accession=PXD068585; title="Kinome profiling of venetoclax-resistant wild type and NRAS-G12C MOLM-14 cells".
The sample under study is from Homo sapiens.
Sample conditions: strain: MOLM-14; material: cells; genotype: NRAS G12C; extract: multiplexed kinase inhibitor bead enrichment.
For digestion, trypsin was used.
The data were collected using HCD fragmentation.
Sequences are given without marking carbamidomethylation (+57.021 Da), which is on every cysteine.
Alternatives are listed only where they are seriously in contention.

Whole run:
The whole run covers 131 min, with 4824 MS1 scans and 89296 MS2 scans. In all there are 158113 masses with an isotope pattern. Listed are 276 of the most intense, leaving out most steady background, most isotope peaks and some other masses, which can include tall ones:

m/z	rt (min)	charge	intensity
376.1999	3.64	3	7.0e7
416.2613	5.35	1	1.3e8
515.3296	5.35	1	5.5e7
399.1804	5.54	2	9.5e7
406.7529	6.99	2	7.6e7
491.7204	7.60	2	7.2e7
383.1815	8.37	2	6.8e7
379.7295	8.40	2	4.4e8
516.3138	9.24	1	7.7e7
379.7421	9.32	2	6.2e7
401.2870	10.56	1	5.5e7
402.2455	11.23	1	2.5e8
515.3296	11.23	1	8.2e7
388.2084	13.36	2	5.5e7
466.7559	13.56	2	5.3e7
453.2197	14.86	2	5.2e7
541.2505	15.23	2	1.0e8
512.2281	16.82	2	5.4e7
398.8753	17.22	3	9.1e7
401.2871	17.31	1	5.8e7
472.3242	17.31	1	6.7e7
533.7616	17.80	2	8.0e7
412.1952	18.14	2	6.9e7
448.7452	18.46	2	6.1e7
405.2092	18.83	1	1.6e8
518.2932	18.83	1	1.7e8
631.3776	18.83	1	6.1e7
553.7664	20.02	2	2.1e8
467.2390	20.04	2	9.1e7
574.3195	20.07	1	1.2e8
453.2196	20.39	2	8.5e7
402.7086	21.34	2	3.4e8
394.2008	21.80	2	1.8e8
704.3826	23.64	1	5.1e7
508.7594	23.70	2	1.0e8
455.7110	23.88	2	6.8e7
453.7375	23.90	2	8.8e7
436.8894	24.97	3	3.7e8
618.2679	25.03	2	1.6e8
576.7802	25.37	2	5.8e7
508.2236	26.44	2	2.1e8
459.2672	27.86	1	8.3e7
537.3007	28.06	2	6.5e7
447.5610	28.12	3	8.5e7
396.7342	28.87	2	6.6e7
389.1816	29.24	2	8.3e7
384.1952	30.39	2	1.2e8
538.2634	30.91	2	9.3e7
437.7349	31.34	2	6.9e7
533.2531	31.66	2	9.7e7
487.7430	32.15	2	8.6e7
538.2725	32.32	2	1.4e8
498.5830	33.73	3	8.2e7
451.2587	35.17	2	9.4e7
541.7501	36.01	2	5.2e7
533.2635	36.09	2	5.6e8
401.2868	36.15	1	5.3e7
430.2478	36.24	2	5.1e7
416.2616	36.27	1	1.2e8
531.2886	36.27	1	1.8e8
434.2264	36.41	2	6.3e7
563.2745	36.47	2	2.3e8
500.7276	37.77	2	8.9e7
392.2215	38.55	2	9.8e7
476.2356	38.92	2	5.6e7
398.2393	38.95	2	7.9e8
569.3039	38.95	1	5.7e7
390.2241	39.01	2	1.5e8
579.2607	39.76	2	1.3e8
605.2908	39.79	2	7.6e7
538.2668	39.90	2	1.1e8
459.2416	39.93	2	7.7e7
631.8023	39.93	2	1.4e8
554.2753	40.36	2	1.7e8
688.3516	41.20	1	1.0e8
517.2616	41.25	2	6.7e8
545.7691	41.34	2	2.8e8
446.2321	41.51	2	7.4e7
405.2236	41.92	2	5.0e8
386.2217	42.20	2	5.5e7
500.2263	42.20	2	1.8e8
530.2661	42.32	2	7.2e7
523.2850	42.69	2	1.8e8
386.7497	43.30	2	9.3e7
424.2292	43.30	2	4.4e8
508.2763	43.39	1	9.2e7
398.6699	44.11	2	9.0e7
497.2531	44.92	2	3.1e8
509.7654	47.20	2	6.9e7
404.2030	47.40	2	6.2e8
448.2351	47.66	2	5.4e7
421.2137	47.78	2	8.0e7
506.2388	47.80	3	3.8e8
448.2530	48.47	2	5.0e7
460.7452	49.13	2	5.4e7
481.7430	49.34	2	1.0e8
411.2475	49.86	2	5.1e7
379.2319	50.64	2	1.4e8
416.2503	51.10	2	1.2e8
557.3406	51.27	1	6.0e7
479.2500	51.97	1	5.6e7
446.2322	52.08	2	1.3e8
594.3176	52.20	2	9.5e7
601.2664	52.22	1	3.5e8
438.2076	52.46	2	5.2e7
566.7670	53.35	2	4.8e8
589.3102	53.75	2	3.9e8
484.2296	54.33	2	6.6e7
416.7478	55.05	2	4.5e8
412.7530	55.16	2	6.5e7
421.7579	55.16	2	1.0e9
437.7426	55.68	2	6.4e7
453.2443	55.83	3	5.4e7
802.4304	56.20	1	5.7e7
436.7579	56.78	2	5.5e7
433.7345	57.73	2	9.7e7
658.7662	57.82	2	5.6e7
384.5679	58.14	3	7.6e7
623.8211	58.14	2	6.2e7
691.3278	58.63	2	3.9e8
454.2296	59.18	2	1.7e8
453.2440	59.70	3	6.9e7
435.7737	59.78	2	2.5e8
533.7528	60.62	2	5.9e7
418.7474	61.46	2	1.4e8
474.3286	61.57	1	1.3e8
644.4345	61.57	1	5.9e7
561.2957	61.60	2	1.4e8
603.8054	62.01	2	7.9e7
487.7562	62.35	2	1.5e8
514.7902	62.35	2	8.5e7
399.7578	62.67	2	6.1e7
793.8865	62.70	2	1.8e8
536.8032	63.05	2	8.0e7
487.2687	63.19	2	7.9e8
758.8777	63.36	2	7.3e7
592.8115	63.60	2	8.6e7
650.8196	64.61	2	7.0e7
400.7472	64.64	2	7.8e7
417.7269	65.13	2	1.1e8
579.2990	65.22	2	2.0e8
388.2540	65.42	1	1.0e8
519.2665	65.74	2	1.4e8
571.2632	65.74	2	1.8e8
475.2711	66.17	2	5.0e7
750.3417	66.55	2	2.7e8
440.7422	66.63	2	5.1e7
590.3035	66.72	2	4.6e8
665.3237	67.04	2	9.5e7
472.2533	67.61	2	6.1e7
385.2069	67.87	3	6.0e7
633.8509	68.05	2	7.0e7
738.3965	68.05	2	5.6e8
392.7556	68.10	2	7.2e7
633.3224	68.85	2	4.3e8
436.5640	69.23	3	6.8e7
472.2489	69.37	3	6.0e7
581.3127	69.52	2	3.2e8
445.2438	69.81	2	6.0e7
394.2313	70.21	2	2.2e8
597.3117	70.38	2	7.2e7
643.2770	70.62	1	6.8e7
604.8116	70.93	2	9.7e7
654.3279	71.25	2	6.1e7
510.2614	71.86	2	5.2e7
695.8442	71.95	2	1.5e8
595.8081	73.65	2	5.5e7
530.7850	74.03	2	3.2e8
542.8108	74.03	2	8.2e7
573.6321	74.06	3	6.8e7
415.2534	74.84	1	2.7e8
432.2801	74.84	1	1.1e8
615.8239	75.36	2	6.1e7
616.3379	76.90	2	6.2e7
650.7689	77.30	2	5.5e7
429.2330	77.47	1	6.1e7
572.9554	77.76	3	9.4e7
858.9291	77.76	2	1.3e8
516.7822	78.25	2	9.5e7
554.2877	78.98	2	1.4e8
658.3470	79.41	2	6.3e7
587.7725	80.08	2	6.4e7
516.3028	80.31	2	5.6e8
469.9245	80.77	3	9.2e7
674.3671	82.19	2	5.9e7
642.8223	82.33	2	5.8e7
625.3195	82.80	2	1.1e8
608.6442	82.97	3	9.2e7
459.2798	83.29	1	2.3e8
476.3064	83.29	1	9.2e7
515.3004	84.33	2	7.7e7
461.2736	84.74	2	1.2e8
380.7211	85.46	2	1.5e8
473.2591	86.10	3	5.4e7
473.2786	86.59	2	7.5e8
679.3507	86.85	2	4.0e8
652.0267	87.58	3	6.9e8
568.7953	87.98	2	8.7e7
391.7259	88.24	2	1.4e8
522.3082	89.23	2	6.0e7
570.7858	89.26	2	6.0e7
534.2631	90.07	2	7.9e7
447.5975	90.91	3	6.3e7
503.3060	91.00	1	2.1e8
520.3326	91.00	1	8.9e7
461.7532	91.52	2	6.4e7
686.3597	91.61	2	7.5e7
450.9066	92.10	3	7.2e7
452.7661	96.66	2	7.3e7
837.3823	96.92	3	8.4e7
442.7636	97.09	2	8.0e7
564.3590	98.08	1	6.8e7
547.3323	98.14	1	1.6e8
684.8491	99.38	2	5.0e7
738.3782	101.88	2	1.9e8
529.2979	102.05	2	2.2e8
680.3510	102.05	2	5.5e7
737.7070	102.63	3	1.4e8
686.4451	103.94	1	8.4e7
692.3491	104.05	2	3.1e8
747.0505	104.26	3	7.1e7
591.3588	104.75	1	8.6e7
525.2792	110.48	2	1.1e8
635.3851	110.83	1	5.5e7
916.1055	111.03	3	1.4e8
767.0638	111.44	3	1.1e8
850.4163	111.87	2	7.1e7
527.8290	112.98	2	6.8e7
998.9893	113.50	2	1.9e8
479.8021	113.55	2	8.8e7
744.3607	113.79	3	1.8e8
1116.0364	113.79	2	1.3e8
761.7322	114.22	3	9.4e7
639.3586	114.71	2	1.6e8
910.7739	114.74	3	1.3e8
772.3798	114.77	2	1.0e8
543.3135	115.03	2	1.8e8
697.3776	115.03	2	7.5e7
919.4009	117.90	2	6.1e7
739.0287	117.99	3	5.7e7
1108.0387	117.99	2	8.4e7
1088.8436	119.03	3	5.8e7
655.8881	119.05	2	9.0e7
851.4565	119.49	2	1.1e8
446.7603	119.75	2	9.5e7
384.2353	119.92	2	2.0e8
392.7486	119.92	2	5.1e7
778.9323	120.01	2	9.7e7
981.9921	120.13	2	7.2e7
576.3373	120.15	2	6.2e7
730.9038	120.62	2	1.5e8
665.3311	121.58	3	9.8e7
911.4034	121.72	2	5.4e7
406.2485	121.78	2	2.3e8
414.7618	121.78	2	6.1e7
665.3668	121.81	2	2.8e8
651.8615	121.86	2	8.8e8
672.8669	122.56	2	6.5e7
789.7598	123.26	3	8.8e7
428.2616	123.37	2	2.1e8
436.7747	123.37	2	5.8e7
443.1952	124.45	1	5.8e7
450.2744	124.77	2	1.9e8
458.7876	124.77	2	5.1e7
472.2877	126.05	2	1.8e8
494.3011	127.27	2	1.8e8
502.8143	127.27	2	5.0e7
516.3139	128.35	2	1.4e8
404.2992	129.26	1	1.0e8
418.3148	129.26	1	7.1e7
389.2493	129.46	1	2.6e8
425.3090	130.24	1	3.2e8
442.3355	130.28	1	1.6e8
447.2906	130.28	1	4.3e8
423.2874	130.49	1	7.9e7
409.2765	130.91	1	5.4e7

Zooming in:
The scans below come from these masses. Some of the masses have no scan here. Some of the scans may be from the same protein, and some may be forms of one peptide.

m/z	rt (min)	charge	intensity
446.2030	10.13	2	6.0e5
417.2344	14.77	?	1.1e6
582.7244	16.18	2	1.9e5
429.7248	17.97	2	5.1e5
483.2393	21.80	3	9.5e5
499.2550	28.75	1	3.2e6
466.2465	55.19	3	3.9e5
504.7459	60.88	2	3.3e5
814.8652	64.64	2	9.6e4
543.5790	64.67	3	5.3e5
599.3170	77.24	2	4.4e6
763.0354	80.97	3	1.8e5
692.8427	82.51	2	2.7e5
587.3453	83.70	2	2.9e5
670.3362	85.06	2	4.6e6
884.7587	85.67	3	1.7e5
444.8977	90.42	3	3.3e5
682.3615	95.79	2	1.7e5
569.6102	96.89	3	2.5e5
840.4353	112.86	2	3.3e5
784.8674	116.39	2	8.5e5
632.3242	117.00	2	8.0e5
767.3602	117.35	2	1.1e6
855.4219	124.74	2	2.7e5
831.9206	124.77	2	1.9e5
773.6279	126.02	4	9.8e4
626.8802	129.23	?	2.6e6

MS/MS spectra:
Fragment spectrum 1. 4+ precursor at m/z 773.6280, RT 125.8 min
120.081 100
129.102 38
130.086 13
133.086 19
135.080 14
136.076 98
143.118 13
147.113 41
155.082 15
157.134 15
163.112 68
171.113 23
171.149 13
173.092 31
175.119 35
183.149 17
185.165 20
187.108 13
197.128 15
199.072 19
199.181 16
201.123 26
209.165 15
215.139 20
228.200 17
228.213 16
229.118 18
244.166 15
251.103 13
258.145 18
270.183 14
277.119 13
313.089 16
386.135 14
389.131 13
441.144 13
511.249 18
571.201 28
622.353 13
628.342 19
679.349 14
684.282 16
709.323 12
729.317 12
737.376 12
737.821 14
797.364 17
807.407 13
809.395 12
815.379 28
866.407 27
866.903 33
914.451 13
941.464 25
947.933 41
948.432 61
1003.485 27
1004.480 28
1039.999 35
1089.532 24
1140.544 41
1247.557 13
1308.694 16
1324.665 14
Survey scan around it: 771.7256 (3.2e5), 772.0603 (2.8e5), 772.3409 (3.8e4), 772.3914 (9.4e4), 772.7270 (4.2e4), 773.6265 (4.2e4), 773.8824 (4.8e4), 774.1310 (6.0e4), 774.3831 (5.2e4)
Putative peptide: EAGSEDIIVVALYDYEAIHHEDLSFQK
Assignment confidence: probable, 90%
Protein: Tyrosine-protein kinase HCK (HCK, P08631)
Fragment assignments: immonium F 120.081, y1-H2O 129.102, y1-NH3 130.086, immonium Y 136.076, internal VA-CO 143.118, y1 147.113, internal VA 171.113, a2 173.092, internal LS 201.123, internal DI 229.118, y2-NH3 258.145, internal VVA 270.183, internal GSED 389.131, b6-H2O 571.201, y5 622.353, b7-H2O 684.282, y6 737.376, b8-H2O 797.364, b8 815.379, y14^2+ 866.407, y14^2+ 13C 866.903, b9 914.451, y15^2+ 947.933, y15^2+ 13C 948.432, y8 1003.485, y16^2+ 1004.480, y17^2+ 1039.999, y18^2+ 1089.532, y9 1140.544, y11 1324.665

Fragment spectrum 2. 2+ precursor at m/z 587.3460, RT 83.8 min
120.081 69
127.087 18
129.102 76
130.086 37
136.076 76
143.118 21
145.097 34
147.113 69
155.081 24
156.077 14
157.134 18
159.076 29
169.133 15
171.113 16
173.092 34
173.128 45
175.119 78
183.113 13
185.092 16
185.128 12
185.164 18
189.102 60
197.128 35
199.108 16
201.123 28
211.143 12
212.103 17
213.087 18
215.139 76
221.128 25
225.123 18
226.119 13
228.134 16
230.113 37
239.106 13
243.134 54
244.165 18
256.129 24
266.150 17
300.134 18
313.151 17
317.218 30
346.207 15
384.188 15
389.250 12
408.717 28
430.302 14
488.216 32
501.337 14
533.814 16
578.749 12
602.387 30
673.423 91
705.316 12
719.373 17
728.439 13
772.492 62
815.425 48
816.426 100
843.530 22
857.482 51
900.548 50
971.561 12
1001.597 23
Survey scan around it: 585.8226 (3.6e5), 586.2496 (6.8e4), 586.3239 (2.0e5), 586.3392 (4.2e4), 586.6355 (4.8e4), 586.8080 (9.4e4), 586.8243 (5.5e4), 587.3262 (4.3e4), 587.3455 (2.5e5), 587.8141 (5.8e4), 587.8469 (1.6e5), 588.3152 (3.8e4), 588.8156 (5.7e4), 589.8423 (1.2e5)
Putative peptide: ATTGAVATALGLK
Assignment confidence: secure, 99%
Protein: Sideroflexin-3 (SFXN3, Q9BWM7)
Fragment assignments: y1-H2O 129.102, y1-NH3 130.086, a2 145.097, y1 147.113, b2-H2O 155.081, b2 173.092, internal TGA-H2O 212.103, internal GAV 228.134, internal TGA 230.113, b3-H2O 256.129, b4-H2O 313.151, y3 317.218, b5-H2O 384.188, y4 430.302, y5 501.337, y6 602.387, y7 673.423, y8 772.492, y9 843.530, y10 900.548, y11 1001.597

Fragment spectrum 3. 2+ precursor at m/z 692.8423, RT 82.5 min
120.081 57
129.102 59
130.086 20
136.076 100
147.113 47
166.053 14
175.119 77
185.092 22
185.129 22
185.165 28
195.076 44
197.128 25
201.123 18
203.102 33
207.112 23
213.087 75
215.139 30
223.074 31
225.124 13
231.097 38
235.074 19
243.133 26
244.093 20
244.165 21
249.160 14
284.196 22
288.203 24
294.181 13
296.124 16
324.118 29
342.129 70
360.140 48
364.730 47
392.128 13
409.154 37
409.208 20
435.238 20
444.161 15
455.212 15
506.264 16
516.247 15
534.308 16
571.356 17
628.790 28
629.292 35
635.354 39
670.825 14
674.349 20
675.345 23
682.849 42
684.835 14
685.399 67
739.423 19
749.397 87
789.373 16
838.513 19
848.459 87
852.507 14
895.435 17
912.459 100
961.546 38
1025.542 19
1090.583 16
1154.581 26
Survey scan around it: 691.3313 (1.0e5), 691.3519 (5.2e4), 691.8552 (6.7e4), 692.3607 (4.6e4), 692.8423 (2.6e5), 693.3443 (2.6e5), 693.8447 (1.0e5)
Putative peptide: ETELYNTVM(+15.99)LR
Assignment confidence: secure, 99%
Protein: Activin receptor type-1 (ACVR1, Q04771)
Fragment assignments: immonium Y 136.076, y1 175.119, a2 203.102, b2-H2O 213.087, b2 231.097, y2 288.203, b3-H2O 342.129, b3 360.140, y3 435.238, b4-H2O 455.212, y4 534.308, y5-CH4SO 571.356, y5 635.354, y6-CH4SO 685.399, y6 749.397, y7-CH4SO 848.459, y7-NH3 895.435, y7 912.459, y8-CH4SO 961.546, y8 1025.542, y9-CH4SO 1090.583, y9 1154.581

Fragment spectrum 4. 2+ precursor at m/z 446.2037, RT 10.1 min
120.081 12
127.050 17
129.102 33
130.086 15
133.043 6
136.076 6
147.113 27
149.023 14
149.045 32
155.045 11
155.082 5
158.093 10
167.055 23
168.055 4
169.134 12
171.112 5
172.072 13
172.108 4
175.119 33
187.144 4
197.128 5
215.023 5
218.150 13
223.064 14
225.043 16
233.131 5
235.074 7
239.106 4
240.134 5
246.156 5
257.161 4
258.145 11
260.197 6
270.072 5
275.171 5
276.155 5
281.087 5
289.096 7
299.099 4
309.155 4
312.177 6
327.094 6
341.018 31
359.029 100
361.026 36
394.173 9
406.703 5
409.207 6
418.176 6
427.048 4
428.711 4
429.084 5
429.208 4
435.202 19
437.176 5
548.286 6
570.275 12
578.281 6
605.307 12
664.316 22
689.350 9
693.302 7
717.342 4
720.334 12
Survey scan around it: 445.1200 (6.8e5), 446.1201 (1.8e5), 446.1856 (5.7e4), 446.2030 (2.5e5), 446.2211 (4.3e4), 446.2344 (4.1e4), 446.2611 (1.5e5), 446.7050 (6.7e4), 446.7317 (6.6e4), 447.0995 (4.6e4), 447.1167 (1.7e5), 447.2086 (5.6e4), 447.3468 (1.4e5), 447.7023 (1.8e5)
Putative peptide: GNDGLCQK
Assignment confidence: secure, 99%
Protein: Tyrosine-protein kinase HCK (HCK, P08631)
Fragment assignments: y1-H2O 129.102, y1-NH3 130.086, immonium C(cam) 133.043, y1 147.113, b2-NH3 155.045, b2 172.072, y2-H2O 257.161, y2-NH3 258.145, b3-NH3 270.072, y2 275.171, b4-NH3 327.094, y3-NH3 418.176, y3 435.202, y4 548.286, y5 605.307, y6 720.334

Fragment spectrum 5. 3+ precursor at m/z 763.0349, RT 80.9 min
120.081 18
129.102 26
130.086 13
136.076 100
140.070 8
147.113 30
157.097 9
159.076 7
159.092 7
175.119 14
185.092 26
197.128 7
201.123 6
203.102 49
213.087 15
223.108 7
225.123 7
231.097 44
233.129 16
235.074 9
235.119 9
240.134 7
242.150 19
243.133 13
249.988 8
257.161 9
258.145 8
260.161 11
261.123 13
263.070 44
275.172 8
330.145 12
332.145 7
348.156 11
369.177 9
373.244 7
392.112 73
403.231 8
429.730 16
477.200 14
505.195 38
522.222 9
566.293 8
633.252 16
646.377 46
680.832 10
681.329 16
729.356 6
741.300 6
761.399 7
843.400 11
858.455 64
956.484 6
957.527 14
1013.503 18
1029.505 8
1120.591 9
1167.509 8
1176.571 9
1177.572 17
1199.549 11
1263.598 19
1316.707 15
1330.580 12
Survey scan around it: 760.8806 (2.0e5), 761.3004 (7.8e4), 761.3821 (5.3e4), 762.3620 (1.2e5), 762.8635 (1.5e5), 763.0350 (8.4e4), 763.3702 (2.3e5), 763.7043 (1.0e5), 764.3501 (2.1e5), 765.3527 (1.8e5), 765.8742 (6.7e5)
Putative peptide: TETSASPHCPVYVPDPTSTIK
Assignment confidence: probable, 90%
Protein: Tyrosine-protein kinase HCK (HCK, P08631)
Fragment assignments: y1-H2O 129.102, y1-NH3 130.086, immonium Y 136.076, y1 147.113, internal SP-CO 157.097, internal SA 159.076, internal SP 185.092, internal PV 197.128, a2 203.102, b2-H2O 213.087, b2 231.097, internal PH 235.119, b3 332.145, y8^2+ 429.730, y6 646.377, y20^3+ 729.356, y7 761.399, y8 858.455, y9 957.527, y10 1120.591, b11 1167.509, y12 1316.707, b12 1330.580

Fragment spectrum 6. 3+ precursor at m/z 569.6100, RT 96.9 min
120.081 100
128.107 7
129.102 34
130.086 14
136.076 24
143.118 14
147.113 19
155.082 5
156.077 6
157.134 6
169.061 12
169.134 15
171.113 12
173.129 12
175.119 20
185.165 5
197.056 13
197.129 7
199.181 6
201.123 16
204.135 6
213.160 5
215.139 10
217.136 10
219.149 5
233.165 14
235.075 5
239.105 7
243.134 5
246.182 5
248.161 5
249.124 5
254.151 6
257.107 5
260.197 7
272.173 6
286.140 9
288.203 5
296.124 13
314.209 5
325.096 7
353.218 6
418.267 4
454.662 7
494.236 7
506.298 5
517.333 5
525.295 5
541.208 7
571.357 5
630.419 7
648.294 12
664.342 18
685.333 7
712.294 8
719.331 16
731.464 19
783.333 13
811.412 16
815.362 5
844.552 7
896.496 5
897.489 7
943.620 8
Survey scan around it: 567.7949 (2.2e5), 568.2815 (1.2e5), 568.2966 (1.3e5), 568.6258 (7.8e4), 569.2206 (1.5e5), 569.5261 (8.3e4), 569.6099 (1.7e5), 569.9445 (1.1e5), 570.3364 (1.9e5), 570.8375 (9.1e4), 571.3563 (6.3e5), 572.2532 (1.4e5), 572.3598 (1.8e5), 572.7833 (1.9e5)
Putative peptide: HENILGFIASDM(+15.99)TSR
Assignment confidence: probable, 90%
Protein: Activin receptor type-1 (ACVR1, Q04771)
Fragment assignments: immonium F 120.081, y1 175.119, b4-NH3^2+ 239.105, b4 494.236, y6-CH4SO 648.294, b6 664.342, y6 712.294, y7-CH4SO 719.331, y7 783.333, b7 811.412

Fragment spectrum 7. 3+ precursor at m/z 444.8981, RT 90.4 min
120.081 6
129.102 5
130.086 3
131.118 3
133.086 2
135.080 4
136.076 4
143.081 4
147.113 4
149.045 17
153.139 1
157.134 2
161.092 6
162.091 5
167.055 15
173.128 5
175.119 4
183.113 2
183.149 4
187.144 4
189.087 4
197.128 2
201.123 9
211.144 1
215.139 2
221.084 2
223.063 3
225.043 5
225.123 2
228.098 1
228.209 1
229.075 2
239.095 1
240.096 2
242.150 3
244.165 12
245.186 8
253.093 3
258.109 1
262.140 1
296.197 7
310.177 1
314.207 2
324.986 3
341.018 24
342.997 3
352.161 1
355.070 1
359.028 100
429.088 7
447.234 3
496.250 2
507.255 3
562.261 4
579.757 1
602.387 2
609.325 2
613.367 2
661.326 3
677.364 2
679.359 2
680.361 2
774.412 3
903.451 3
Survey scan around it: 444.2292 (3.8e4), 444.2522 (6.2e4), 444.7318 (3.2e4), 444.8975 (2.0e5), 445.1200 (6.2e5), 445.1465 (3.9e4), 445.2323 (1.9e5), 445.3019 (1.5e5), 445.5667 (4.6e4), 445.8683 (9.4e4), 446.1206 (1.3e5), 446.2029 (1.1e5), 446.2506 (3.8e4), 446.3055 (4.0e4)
Putative peptide: STLQELVDHYK
Assignment confidence: probable, 90%
Protein: Tyrosine-protein kinase HCK (HCK, P08631)
Fragment assignments: y1-H2O 129.102, y1-NH3 130.086, immonium Y 136.076, y1 147.113, a2 161.092, b2 189.087, y2 310.177, y3 447.234, y8-H2O^2+ 507.255, y4 562.261, y5 661.326, y6 774.412, y7 903.451

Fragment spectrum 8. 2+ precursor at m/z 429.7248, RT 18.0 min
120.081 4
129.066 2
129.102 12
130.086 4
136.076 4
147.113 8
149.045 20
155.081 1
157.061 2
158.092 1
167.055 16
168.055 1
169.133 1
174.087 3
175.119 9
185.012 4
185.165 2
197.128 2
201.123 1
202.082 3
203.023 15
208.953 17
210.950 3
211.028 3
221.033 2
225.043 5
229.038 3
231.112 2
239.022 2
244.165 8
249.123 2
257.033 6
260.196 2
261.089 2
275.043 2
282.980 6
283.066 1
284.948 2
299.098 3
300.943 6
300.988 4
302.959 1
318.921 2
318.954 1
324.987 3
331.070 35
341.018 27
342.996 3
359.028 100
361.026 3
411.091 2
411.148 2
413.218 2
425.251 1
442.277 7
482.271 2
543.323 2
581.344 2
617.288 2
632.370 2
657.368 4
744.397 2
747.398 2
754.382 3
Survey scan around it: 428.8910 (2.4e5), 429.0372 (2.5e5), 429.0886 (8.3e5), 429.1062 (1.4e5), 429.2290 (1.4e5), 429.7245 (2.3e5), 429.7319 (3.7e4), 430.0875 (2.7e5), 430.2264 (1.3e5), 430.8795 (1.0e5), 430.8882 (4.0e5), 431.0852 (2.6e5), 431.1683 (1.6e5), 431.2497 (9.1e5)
Putative peptide: NSNTPGIR
Assignment confidence: probable, 90%
Protein: Tyrosine-protein kinase HCK (HCK, P08631)
Fragment assignments: y1-NH3 158.092, a2 174.087, y1 175.119, b2 202.082, b3-NH3 299.098, y4-NH3 425.251, y4 442.277, y5 543.323, y6 657.368, y7 744.397

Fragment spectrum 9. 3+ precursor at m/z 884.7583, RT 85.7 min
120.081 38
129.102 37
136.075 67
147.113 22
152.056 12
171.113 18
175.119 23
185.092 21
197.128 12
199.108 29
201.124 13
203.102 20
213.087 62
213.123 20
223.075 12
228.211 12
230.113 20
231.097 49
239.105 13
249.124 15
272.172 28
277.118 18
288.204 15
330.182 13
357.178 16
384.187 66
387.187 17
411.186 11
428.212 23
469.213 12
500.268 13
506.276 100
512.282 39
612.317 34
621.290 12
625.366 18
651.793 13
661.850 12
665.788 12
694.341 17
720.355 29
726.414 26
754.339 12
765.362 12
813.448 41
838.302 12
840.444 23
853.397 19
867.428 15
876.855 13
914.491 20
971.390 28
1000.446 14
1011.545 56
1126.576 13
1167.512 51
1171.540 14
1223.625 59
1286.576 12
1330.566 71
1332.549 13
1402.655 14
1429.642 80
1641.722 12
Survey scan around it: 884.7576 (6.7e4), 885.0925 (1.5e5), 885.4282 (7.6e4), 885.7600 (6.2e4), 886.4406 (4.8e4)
Relative to scan 5, this peptide measures about 365.17 Da heavier. Recurring here: scan 5's b2, b11 and b12. Moved by the same mass, divided by the ion's charge: that scan's y1 to 512.282 (y5 here), y6 to 1011.545 (y10 here), y7 to 1126.576 (y11 here), y8 to 1223.625 (y12 here), y8^2+ to 612.317 (y12^2+ here).
Putative peptide: TETSASPHCPVYVPDPTSTIKPGPN
Assignment confidence: secure, 99%
Protein: Tyrosine-protein kinase HCK (HCK, P08631)
Fragment assignments: immonium Y 136.075, internal PT-CO 171.113, internal SP 185.092, internal PV 197.128, internal PT 199.108, a2 203.102, b2-H2O 213.087, y2 230.113, b2 231.097, y4 384.187, internal PTST 387.187, internal PDPT 411.186, internal PTSTI 500.268, y10^2+ 506.276, y5 512.282, y12^2+ 612.317, y6 625.366, y13^2+ 661.850, b12^2+ 665.788, y7 726.414, internal PHCPVY 754.339, y8 813.448, y9 914.491, b9 971.390, y10 1011.545, y11 1126.576, b11 1167.512, y12 1223.625, b12 1330.566, b13 1429.642, b15 1641.722

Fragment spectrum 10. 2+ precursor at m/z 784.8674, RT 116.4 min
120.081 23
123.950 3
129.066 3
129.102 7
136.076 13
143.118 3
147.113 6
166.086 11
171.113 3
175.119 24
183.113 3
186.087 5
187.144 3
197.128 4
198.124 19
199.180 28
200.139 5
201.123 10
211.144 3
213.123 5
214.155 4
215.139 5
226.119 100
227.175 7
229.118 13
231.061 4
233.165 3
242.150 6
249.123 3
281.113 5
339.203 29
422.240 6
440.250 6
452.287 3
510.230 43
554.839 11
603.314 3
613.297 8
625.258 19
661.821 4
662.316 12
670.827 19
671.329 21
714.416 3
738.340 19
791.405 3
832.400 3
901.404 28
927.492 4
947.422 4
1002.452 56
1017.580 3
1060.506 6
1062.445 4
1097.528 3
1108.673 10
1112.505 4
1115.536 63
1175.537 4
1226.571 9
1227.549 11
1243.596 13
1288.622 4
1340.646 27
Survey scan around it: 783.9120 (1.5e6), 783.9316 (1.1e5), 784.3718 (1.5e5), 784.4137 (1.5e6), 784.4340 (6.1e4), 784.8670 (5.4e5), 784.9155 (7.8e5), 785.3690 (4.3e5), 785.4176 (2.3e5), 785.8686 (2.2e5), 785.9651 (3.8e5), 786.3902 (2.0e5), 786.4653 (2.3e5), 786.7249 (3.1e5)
Putative peptide: no peptide assigned

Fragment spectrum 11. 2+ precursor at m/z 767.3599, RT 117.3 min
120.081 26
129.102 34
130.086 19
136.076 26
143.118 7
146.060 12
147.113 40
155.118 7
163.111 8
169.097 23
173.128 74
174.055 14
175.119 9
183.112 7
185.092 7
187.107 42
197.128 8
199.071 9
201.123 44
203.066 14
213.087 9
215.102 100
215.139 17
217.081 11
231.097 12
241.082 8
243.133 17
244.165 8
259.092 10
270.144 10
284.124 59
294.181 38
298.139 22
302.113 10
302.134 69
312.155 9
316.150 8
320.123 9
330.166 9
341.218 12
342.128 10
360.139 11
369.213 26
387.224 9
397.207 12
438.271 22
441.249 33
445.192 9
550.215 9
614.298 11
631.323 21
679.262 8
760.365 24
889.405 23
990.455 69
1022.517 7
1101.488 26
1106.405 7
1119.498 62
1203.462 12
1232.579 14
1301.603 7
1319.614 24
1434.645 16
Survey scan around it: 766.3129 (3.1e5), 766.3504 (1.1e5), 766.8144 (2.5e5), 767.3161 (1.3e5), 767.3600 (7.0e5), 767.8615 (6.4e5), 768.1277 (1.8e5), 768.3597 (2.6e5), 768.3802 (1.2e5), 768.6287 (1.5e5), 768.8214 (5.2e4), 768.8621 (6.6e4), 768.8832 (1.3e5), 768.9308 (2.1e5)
Putative peptide: VDSLETEEW(+3.99)FFK
Assignment confidence: probable, 90%
Protein: Tyrosine-protein kinase HCK (HCK, P08631)
Fragment assignments: immonium F 120.081, y1-H2O 129.102, y1-NH3 130.086, y1 147.113, internal SL-CO 173.128, internal SL-H2O 183.112, a2 187.107, internal SL 201.123, internal DS 203.066, internal ET-H2O 213.087, b2 215.102, internal LE-CO 215.139, internal ET 231.097, internal EE-H2O 241.082, internal LE 243.133, internal EE 259.092, b3-H2O 284.124, y2 294.181, internal DSL-H2O 298.139, internal EW(+3.99)-H2O 302.113, b3 302.134, internal SLE-H2O 312.155, internal DSL 316.150, internal EW(+3.99) 320.123, internal SLE 330.166, internal ETE-H2O 342.128, internal ETE 360.139, b4-H2O 397.207, y3 441.249, internal DSLE 445.192, internal TEEW(+3.99) 550.215, y4-NH3 614.298, y4 631.323, y5 760.365, y6 889.405, y7 990.455, y8-H2O 1101.488, y8 1119.498, y9 1232.579, y10-H2O 1301.603, y10 1319.614, y11 1434.645

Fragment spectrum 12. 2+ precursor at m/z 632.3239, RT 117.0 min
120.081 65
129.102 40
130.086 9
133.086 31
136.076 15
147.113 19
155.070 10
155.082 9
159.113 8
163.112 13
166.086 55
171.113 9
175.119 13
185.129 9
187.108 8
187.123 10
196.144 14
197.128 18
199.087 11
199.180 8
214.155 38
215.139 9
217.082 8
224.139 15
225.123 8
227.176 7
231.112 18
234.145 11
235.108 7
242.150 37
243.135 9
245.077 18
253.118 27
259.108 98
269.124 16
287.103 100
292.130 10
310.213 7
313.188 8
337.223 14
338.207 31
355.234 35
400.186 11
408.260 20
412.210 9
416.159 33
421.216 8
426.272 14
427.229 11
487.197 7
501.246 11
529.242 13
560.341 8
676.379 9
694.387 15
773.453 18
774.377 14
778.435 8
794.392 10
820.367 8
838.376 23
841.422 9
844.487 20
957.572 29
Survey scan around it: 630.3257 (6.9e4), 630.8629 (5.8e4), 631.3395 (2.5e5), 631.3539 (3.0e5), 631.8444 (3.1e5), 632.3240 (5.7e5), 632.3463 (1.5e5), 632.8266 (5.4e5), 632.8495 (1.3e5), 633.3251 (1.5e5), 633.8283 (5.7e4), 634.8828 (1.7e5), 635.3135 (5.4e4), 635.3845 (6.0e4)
Putative peptide: QLLAPGNM(+15.99)LGSF
Assignment confidence: secure, 99%
Protein: Tyrosine-protein kinase HCK (HCK, P08631)
Fragment assignments: immonium F 120.081, y1 166.086, a2 214.155, b2-H2O 224.139, b2-NH3 225.123, y2-H2O 235.108, b2 242.150, y2 253.118, internal PGN 269.124, y3-H2O 292.130, b3-H2O 337.223, b3-NH3 338.207, b3 355.234, b4-H2O 408.260, internal PGNM(+15.99) 416.159, b4 426.272, internal PGNM(+15.99)L 529.242, b7-H2O 676.379, b7 694.387, y8-CH4SO 774.377, y8-H2O 820.367, y8 838.376, b8 841.422

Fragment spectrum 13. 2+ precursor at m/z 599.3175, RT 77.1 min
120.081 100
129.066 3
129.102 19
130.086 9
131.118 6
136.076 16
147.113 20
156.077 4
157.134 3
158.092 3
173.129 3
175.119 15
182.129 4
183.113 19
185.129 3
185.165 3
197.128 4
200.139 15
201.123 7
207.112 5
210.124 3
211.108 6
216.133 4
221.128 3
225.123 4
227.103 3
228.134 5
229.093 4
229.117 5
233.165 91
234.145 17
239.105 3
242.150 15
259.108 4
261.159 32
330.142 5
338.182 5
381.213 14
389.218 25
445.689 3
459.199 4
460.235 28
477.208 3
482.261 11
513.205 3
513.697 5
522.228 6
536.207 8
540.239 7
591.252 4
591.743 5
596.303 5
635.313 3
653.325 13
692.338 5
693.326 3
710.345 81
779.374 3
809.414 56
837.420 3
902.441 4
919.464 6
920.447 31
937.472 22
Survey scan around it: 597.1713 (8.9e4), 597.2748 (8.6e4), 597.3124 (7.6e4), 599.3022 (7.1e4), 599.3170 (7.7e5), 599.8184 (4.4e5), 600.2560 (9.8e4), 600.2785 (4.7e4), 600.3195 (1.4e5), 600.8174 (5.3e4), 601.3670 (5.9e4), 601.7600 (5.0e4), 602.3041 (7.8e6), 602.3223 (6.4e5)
Putative peptide: FLQVGGNTFSK
Assignment confidence: secure, 99%
Protein: Tyrosine-protein kinase HCK (HCK, P08631)
Fragment assignments: immonium F 120.081, y1-H2O 129.102, y1-NH3 130.086, y1 147.113, internal QV-CO 200.139, y2-H2O 216.133, internal QV 228.134, internal GGN 229.093, a2 233.165, y2 234.145, internal LQ 242.150, b2 261.159, internal GGNT 330.142, y3 381.213, b3 389.218, y9-H2O^2+ 460.235, y4 482.261, y5 596.303, y6-H2O 635.313, y6 653.325, y7-H2O 692.338, y7 710.345, y8 809.414, y9-H2O 919.464, y9-NH3 920.447, y9 937.472

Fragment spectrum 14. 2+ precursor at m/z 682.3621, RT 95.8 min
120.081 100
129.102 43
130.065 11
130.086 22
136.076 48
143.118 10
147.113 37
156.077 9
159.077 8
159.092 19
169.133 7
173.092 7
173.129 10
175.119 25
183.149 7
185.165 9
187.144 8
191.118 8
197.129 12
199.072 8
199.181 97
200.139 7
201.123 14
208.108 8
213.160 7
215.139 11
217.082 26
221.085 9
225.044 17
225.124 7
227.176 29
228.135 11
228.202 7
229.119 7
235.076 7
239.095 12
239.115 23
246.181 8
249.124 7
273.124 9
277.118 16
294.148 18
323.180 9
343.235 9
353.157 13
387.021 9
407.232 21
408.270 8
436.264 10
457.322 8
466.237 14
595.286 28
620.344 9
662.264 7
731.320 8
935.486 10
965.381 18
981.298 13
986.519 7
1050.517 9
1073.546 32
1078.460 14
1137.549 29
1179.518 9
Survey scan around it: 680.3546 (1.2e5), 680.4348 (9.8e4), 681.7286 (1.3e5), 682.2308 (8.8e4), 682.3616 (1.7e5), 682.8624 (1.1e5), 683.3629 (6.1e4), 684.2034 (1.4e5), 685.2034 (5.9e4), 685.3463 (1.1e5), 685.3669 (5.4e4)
Putative peptide: LLSDSDLNVLM(+15.99)K
Assignment confidence: secure, 99%
Protein: Armadillo repeat-containing protein 8 (ARMC8, Q8IUR7)
Fragment assignments: y1-H2O 129.102, y1-NH3 130.086, y1 147.113, a2 199.181, b2 227.176, y2-NH3 277.118, y2 294.148, y3-CH4SO 343.235, y3 407.232, y5 620.344, y8 935.486, y9-CH4SO 986.519, y9 1050.517, y10-CH4SO 1073.546, y10 1137.549

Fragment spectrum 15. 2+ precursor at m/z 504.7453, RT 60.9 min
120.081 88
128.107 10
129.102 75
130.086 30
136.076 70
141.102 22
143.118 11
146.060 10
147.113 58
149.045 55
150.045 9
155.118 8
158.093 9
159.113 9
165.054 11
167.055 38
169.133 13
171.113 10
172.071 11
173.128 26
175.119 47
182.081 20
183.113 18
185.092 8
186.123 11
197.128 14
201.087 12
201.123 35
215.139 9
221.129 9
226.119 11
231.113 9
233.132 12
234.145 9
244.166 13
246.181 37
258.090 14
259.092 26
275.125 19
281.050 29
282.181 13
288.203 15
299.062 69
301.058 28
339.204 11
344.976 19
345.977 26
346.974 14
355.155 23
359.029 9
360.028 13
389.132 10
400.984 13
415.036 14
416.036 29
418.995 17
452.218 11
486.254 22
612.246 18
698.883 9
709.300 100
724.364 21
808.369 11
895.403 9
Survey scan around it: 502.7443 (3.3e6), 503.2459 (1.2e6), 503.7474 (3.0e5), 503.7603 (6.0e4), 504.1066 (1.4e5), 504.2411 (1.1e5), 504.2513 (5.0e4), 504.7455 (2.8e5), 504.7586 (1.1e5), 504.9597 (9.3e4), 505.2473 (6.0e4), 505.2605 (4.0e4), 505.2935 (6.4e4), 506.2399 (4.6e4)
Putative peptide: LSVPCMSSK
Assignment confidence: secure, 99%
Protein: Tyrosine-protein kinase HCK (HCK, P08631)
Fragment assignments: y1-H2O 129.102, y1-NH3 130.086, y1 147.113, a2 173.128, b2-H2O 183.113, b2 201.123, y2 234.145, b3-H2O 282.181, y6^2+ 355.155, internal PCM 389.132, y4 452.218, y5 612.246, y6 709.300, y7 808.369, y8 895.403

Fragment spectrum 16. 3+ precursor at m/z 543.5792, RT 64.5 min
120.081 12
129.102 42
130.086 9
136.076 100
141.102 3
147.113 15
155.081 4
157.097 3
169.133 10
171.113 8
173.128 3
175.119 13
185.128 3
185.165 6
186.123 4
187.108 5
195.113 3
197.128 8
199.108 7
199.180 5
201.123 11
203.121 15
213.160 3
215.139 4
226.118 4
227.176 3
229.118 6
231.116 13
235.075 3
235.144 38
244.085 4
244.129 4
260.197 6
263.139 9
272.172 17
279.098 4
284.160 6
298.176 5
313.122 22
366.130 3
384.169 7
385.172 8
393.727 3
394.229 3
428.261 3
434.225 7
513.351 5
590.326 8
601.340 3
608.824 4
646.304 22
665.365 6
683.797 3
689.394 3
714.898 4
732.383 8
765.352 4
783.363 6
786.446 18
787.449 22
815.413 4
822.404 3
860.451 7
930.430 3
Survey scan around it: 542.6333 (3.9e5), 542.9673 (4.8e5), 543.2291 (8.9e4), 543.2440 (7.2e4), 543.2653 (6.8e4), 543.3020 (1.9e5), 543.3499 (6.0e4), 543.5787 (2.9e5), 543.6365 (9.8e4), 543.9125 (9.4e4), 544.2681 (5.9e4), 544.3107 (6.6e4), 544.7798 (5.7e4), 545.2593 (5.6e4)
Putative peptide: YVYDSAFHPDTGEK
Assignment confidence: probable, 90%
Protein: Sideroflexin-3 (SFXN3, Q9BWM7)
Fragment assignments: immonium F 120.081, y1-H2O 129.102, y1-NH3 130.086, immonium Y 136.076, y1 147.113, a2 235.144, b2 263.139, internal YDS 366.130, y4 434.225, y6 646.304, y12^2+ 683.797, y7-H2O 765.352, y7 783.363, y8 930.430
Looks chimeric with: TPVIDADKPVSSQLR/3 at m/z 542.63, with y1 175.119, b2 199.108, b3 298.176, y5 590.326, y6 689.394, y7 786.446

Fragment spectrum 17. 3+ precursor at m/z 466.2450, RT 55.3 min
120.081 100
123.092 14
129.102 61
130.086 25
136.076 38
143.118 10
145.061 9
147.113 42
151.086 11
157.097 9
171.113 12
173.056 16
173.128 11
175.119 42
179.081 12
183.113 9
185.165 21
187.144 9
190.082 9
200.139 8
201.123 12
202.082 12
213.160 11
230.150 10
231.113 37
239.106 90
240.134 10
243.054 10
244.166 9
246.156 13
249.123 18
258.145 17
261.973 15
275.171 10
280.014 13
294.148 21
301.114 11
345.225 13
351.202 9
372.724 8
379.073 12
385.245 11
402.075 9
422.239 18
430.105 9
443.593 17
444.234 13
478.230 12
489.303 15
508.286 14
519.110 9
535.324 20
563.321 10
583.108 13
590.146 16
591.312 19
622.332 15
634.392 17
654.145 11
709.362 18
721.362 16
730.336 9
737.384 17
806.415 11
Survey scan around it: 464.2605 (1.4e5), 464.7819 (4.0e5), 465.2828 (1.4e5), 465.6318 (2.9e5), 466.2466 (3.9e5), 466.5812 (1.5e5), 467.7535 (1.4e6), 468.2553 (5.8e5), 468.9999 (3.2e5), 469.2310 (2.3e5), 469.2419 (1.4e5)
Putative peptide: KEGYIPSNYVAR
Assignment confidence: secure, 99%
Protein: Tyrosine-protein kinase HCK (HCK, P08631)
Fragment assignments: immonium Y 136.076, y1 175.119, a2 230.150, b2-H2O 240.134, y2 246.156, b2 258.145, y3 345.225, b4 478.230, y4 508.286, a5 563.321, b5 591.312, y5 622.332, y6 709.362, y7 806.415

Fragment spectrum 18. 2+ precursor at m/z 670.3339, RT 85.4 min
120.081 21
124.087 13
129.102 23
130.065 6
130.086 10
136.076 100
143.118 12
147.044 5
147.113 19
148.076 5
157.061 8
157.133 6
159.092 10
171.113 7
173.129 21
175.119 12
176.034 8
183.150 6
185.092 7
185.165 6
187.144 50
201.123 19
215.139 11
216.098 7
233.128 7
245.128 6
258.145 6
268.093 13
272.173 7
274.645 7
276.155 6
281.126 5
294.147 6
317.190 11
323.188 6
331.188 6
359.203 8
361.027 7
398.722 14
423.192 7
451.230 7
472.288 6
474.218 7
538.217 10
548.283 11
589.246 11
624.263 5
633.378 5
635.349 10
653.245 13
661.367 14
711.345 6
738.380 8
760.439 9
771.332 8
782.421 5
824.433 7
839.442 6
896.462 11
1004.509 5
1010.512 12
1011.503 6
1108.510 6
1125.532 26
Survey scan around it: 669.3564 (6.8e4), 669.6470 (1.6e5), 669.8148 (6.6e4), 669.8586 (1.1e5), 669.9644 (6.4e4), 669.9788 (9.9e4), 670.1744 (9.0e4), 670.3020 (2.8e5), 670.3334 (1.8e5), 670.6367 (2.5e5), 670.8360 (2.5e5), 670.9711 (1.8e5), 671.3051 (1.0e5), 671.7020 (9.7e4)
Putative peptide: TLDNGGFYISPR
Assignment confidence: secure, 99%
Protein: Tyrosine-protein kinase HCK (HCK, P08631)
Fragment assignments: immonium F 120.081, immonium Y 136.076, internal IS-CO 173.129, y1 175.119, internal SP 185.092, a2 187.144, internal IS 201.123, b2 215.139, y2 272.173, y3 359.203, y4 472.288, y5 635.349, y6 782.421, y7 839.442, y8 896.462, y9 1010.512, y10-NH3 1108.510, y10 1125.532

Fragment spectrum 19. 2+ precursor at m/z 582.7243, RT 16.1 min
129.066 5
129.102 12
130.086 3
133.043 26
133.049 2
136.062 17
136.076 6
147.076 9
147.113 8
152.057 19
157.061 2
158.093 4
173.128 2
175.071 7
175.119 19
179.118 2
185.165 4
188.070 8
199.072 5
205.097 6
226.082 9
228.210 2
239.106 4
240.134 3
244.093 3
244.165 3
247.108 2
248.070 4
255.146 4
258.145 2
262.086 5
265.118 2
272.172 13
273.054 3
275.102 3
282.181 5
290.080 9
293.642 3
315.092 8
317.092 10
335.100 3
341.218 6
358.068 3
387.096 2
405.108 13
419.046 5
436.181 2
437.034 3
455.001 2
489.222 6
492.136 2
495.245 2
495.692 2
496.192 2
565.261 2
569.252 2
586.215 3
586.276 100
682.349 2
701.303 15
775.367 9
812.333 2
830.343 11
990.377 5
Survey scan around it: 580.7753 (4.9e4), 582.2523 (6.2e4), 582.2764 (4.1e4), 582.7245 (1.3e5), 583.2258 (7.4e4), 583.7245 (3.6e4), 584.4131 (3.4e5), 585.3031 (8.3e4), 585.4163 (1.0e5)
Putative peptide: SSCEDPGCPR
Assignment confidence: secure, 99%
Protein: Tyrosine-protein kinase HCK (HCK, P08631)
Fragment assignments: immonium C(cam) 133.043, a2 147.076, b2-H2O 157.061, y1-NH3 158.093, b2 175.071, y1 175.119, internal SC 248.070, y2-NH3 255.146, internal CE-CO 262.086, y2 272.172, internal CE 290.080, y5^2+ 293.642, b3-H2O 317.092, b3 335.100, internal CED-H2O 387.096, internal CED 405.108, y4 489.222, internal SCED 492.136, y8^2+ 495.692, y8^2+ 13C 496.192, y5-NH3 569.252, y5 586.276, y6 701.303, y7-H2O 812.333, y7 830.343, y8 990.377

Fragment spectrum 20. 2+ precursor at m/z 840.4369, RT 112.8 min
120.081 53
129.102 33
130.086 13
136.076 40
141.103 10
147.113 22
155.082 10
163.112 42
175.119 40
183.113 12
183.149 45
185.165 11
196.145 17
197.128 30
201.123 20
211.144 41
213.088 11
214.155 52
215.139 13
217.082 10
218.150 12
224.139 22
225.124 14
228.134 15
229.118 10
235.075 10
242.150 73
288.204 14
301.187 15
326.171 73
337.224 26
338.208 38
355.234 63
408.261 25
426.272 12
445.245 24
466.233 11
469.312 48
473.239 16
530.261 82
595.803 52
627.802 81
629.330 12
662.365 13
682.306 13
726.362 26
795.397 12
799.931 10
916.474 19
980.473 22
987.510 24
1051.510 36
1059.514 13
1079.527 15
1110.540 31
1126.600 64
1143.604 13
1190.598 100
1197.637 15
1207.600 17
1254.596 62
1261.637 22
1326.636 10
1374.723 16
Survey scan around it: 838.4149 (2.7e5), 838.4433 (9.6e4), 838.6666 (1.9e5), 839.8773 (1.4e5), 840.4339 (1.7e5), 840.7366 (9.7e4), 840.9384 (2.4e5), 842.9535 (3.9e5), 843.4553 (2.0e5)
Against scan 12, this peptide measures about 416.23 Da heavier. The peaks in common include that scan's b2, b3 and b4. Shifted by that mass: scan 12's y8 to 1254.596 (y11 here).
Putative peptide: QLLAPGNM(+15.99)LGSFM(+15.99)IR
Assignment confidence: probable, 90%
Protein: Tyrosine-protein kinase HCK (HCK, P08631)
Fragment assignments: immonium F 120.081, y1 175.119, a2 214.155, b2-H2O 224.139, b2-NH3 225.124, b2 242.150, y2 288.204, b3-H2O 337.224, b3-NH3 338.208, b3 355.234, b4-H2O 408.261, b4 426.272, y11-CH4SO^2+ 595.803, y11^2+ 627.802, y6-CH4SO 662.365, y6 726.362, y11-CH4SO 1190.598, y11 1254.596, y12-CH4SO 1261.637, y13-CH4SO 1374.723

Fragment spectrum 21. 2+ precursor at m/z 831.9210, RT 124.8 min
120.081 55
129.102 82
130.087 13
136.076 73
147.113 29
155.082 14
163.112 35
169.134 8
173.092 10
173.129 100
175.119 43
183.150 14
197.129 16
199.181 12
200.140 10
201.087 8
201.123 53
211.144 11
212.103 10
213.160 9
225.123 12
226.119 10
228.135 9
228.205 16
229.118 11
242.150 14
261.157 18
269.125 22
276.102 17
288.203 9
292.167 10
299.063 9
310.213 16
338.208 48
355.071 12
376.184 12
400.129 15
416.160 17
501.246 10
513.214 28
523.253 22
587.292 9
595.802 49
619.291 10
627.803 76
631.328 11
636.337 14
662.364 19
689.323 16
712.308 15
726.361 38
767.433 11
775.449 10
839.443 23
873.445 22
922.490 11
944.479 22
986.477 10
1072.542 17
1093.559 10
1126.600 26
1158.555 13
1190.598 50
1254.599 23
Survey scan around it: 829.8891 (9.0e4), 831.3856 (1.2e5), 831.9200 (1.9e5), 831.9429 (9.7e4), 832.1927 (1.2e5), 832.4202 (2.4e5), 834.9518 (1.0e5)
Relative to scan 20, this peptide measures about 17.03 Da lighter. Recurring here: scan 20's y1, y2, y6, y11 and y11^2+. Moved by the same mass: scan 20's b2 to 225.123, b3 to 338.208.
Putative peptide: (-17.03)-QLLAPGNM(+15.99)LGSFM(+15.99)IR
Assignment confidence: secure, 99%
Protein: Tyrosine-protein kinase HCK (HCK, P08631)
Fragment assignments: immonium F 120.081, y1 175.119, a2 197.129, b2 225.123, internal APG 226.119, internal PGN 269.125, y2 288.203, a3 310.213, b3 338.208, internal PGNM(+15.99) 416.160, y11-CH4SO^2+ 595.802, y11-NH3^2+ 619.291, y11^2+ 627.803, y6-CH4SO 662.364, y6 726.361, y7-CH4SO 775.449, y7 839.443, y8 986.477, y11-CH4SO 1190.598, y11 1254.599

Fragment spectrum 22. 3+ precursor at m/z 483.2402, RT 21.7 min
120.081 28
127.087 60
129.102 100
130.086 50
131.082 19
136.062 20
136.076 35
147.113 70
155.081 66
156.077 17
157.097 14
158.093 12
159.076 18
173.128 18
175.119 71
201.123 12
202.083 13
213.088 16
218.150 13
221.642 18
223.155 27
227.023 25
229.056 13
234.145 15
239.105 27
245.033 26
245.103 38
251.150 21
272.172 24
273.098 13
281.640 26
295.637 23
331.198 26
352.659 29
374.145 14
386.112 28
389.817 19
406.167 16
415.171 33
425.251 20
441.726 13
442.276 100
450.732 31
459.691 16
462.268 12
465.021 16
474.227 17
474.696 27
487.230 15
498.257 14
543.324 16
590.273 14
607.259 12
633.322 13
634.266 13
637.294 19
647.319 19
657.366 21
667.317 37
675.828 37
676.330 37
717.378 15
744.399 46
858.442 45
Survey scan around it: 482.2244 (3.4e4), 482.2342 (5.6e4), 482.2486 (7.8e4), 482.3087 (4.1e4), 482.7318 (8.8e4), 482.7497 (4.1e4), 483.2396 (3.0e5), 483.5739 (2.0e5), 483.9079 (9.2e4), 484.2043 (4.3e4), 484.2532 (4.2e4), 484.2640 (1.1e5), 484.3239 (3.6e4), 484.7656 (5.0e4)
Relative to scan 8, this peptide measures about 589.26 Da heavier. The peaks in common include scan 8's y1, y4, y5, y6 and y7.
Putative peptide: PGPNSHNSNTPGIR
Assignment confidence: secure, 99%
Protein: Tyrosine-protein kinase HCK (HCK, P08631)
Fragment assignments: a2 127.087, b2 155.081, y1-NH3 158.093, y1 175.119, y4^2+ 221.642, b6^2+ 295.637, b7^2+ 352.659, y4-NH3 425.251, y4 442.276, y9^2+ 498.257, y5 543.324, b6 590.273, b13^2+ 637.294, y12^2+ 647.319, y6 657.366, y13-NH3^2+ 667.317, y13^2+ 675.828, y13^2+ 13C 676.330, y7 744.399, y8 858.442

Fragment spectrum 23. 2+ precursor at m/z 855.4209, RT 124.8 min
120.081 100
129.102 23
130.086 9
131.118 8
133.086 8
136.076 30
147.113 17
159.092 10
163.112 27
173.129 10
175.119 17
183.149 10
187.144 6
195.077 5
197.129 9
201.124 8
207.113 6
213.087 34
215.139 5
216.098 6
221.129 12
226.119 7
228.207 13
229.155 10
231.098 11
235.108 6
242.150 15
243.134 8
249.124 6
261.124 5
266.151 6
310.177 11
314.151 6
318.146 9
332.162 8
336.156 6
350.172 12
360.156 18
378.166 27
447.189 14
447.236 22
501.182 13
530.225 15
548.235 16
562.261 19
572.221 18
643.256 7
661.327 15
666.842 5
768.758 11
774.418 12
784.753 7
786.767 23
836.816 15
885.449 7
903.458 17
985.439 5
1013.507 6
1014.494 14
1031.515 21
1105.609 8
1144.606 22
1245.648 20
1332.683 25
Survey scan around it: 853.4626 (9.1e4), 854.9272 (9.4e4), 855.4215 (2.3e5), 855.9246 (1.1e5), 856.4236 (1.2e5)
Against scan 7, the neutral mass is about 377.15 Da heavier. The peaks in common include that scan's y1, y2, y3, y4, y5, y6 and y7.
Putative peptide: (+42.01)-STFSTLQELVDHYK
Assignment confidence: probable, 85%
Protein: Tyrosine-protein kinase HCK (HCK, P08631)
Fragment assignments: immonium F 120.081, y1-H2O 129.102, y1-NH3 130.086, immonium Y 136.076, y1 147.113, internal TL-CO 187.144, internal TL-H2O 197.129, internal FS-CO 207.113, b2-H2O 213.087, internal TL 215.139, internal TF-CO 221.129, b2 231.098, internal FS 235.108, internal LQ 242.150, internal EL 243.134, internal TF 249.124, y2 310.177, internal TFS-H2O 318.146, internal TFS 336.156, a3 350.172, b3-H2O 360.156, b3 378.166, b4-H2O 447.189, y3 447.236, b5-H2O 548.235, y4 562.261, y5 661.327, y11^2+ 666.842, y6 774.418, y7-H2O 885.449, y7 903.458, y8-H2O 1013.507, y8-NH3 1014.494, y8 1031.515, y9 1144.606, y10 1245.648, y11 1332.683

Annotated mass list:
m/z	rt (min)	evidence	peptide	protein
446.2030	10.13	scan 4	GNDGLCQK	HCK
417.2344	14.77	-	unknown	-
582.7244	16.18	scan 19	SSCEDPGCPR	HCK
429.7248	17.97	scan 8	NSNTPGIR	HCK
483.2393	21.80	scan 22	PGPNSHNSNTPGIR	HCK
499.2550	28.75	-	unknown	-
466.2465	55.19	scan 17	KEGYIPSNYVAR	HCK
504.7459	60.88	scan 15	LSVPCMSSK	HCK
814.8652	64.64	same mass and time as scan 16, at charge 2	YVYDSAFHPDTGEK	SFXN3
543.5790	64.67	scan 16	YVYDSAFHPDTGEK	SFXN3
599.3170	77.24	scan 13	FLQVGGNTFSK	HCK
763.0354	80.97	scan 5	TETSASPHCPVYVPDPTSTIK	HCK
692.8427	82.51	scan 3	ETELYNTVM(+15.99)LR	ACVR1
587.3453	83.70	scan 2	ATTGAVATALGLK	SFXN3
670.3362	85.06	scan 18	TLDNGGFYISPR	HCK
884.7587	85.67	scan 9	TETSASPHCPVYVPDPTSTIKPGPN	HCK
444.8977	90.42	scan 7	STLQELVDHYK	HCK
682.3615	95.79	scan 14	LLSDSDLNVLM(+15.99)K	ARMC8
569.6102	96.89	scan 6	HENILGFIASDM(+15.99)TSR	ACVR1
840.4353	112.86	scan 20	QLLAPGNM(+15.99)LGSFM(+15.99)IR	HCK
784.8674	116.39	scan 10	unknown	-
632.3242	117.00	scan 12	QLLAPGNM(+15.99)LGSF	HCK
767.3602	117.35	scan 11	VDSLETEEW(+3.99)FFK	HCK
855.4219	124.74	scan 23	(+42.01)-STFSTLQELVDHYK	HCK
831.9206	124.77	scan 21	(-17.03)-QLLAPGNM(+15.99)LGSFM(+15.99)IR	HCK
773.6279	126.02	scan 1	EAGSEDIIVVALYDYEAIHHEDLSFQK	HCK
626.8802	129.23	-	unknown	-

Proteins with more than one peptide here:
- Scans 1, 4, 5, 7, 8, 9, 11, 12, 13, 15, 17, 18, 19, 20, 21, 22 and 23: 16 peptides of Tyrosine-protein kinase HCK (HCK, P08631). These scans cover residues 5-14, 29-101, 124-147, 157-171, 202-227 and 229-245 of its 526 residues.
- Scans 2 and 16: 2 peptides of Sideroflexin-3 (SFXN3, Q9BWM7). These scans cover residues 72-85 and 153-165 of its 321 residues.
- Scans 3 and 6: 2 peptides of Activin receptor type-1 (ACVR1, Q04771). These scans cover residues 248-273 of its 509 residues.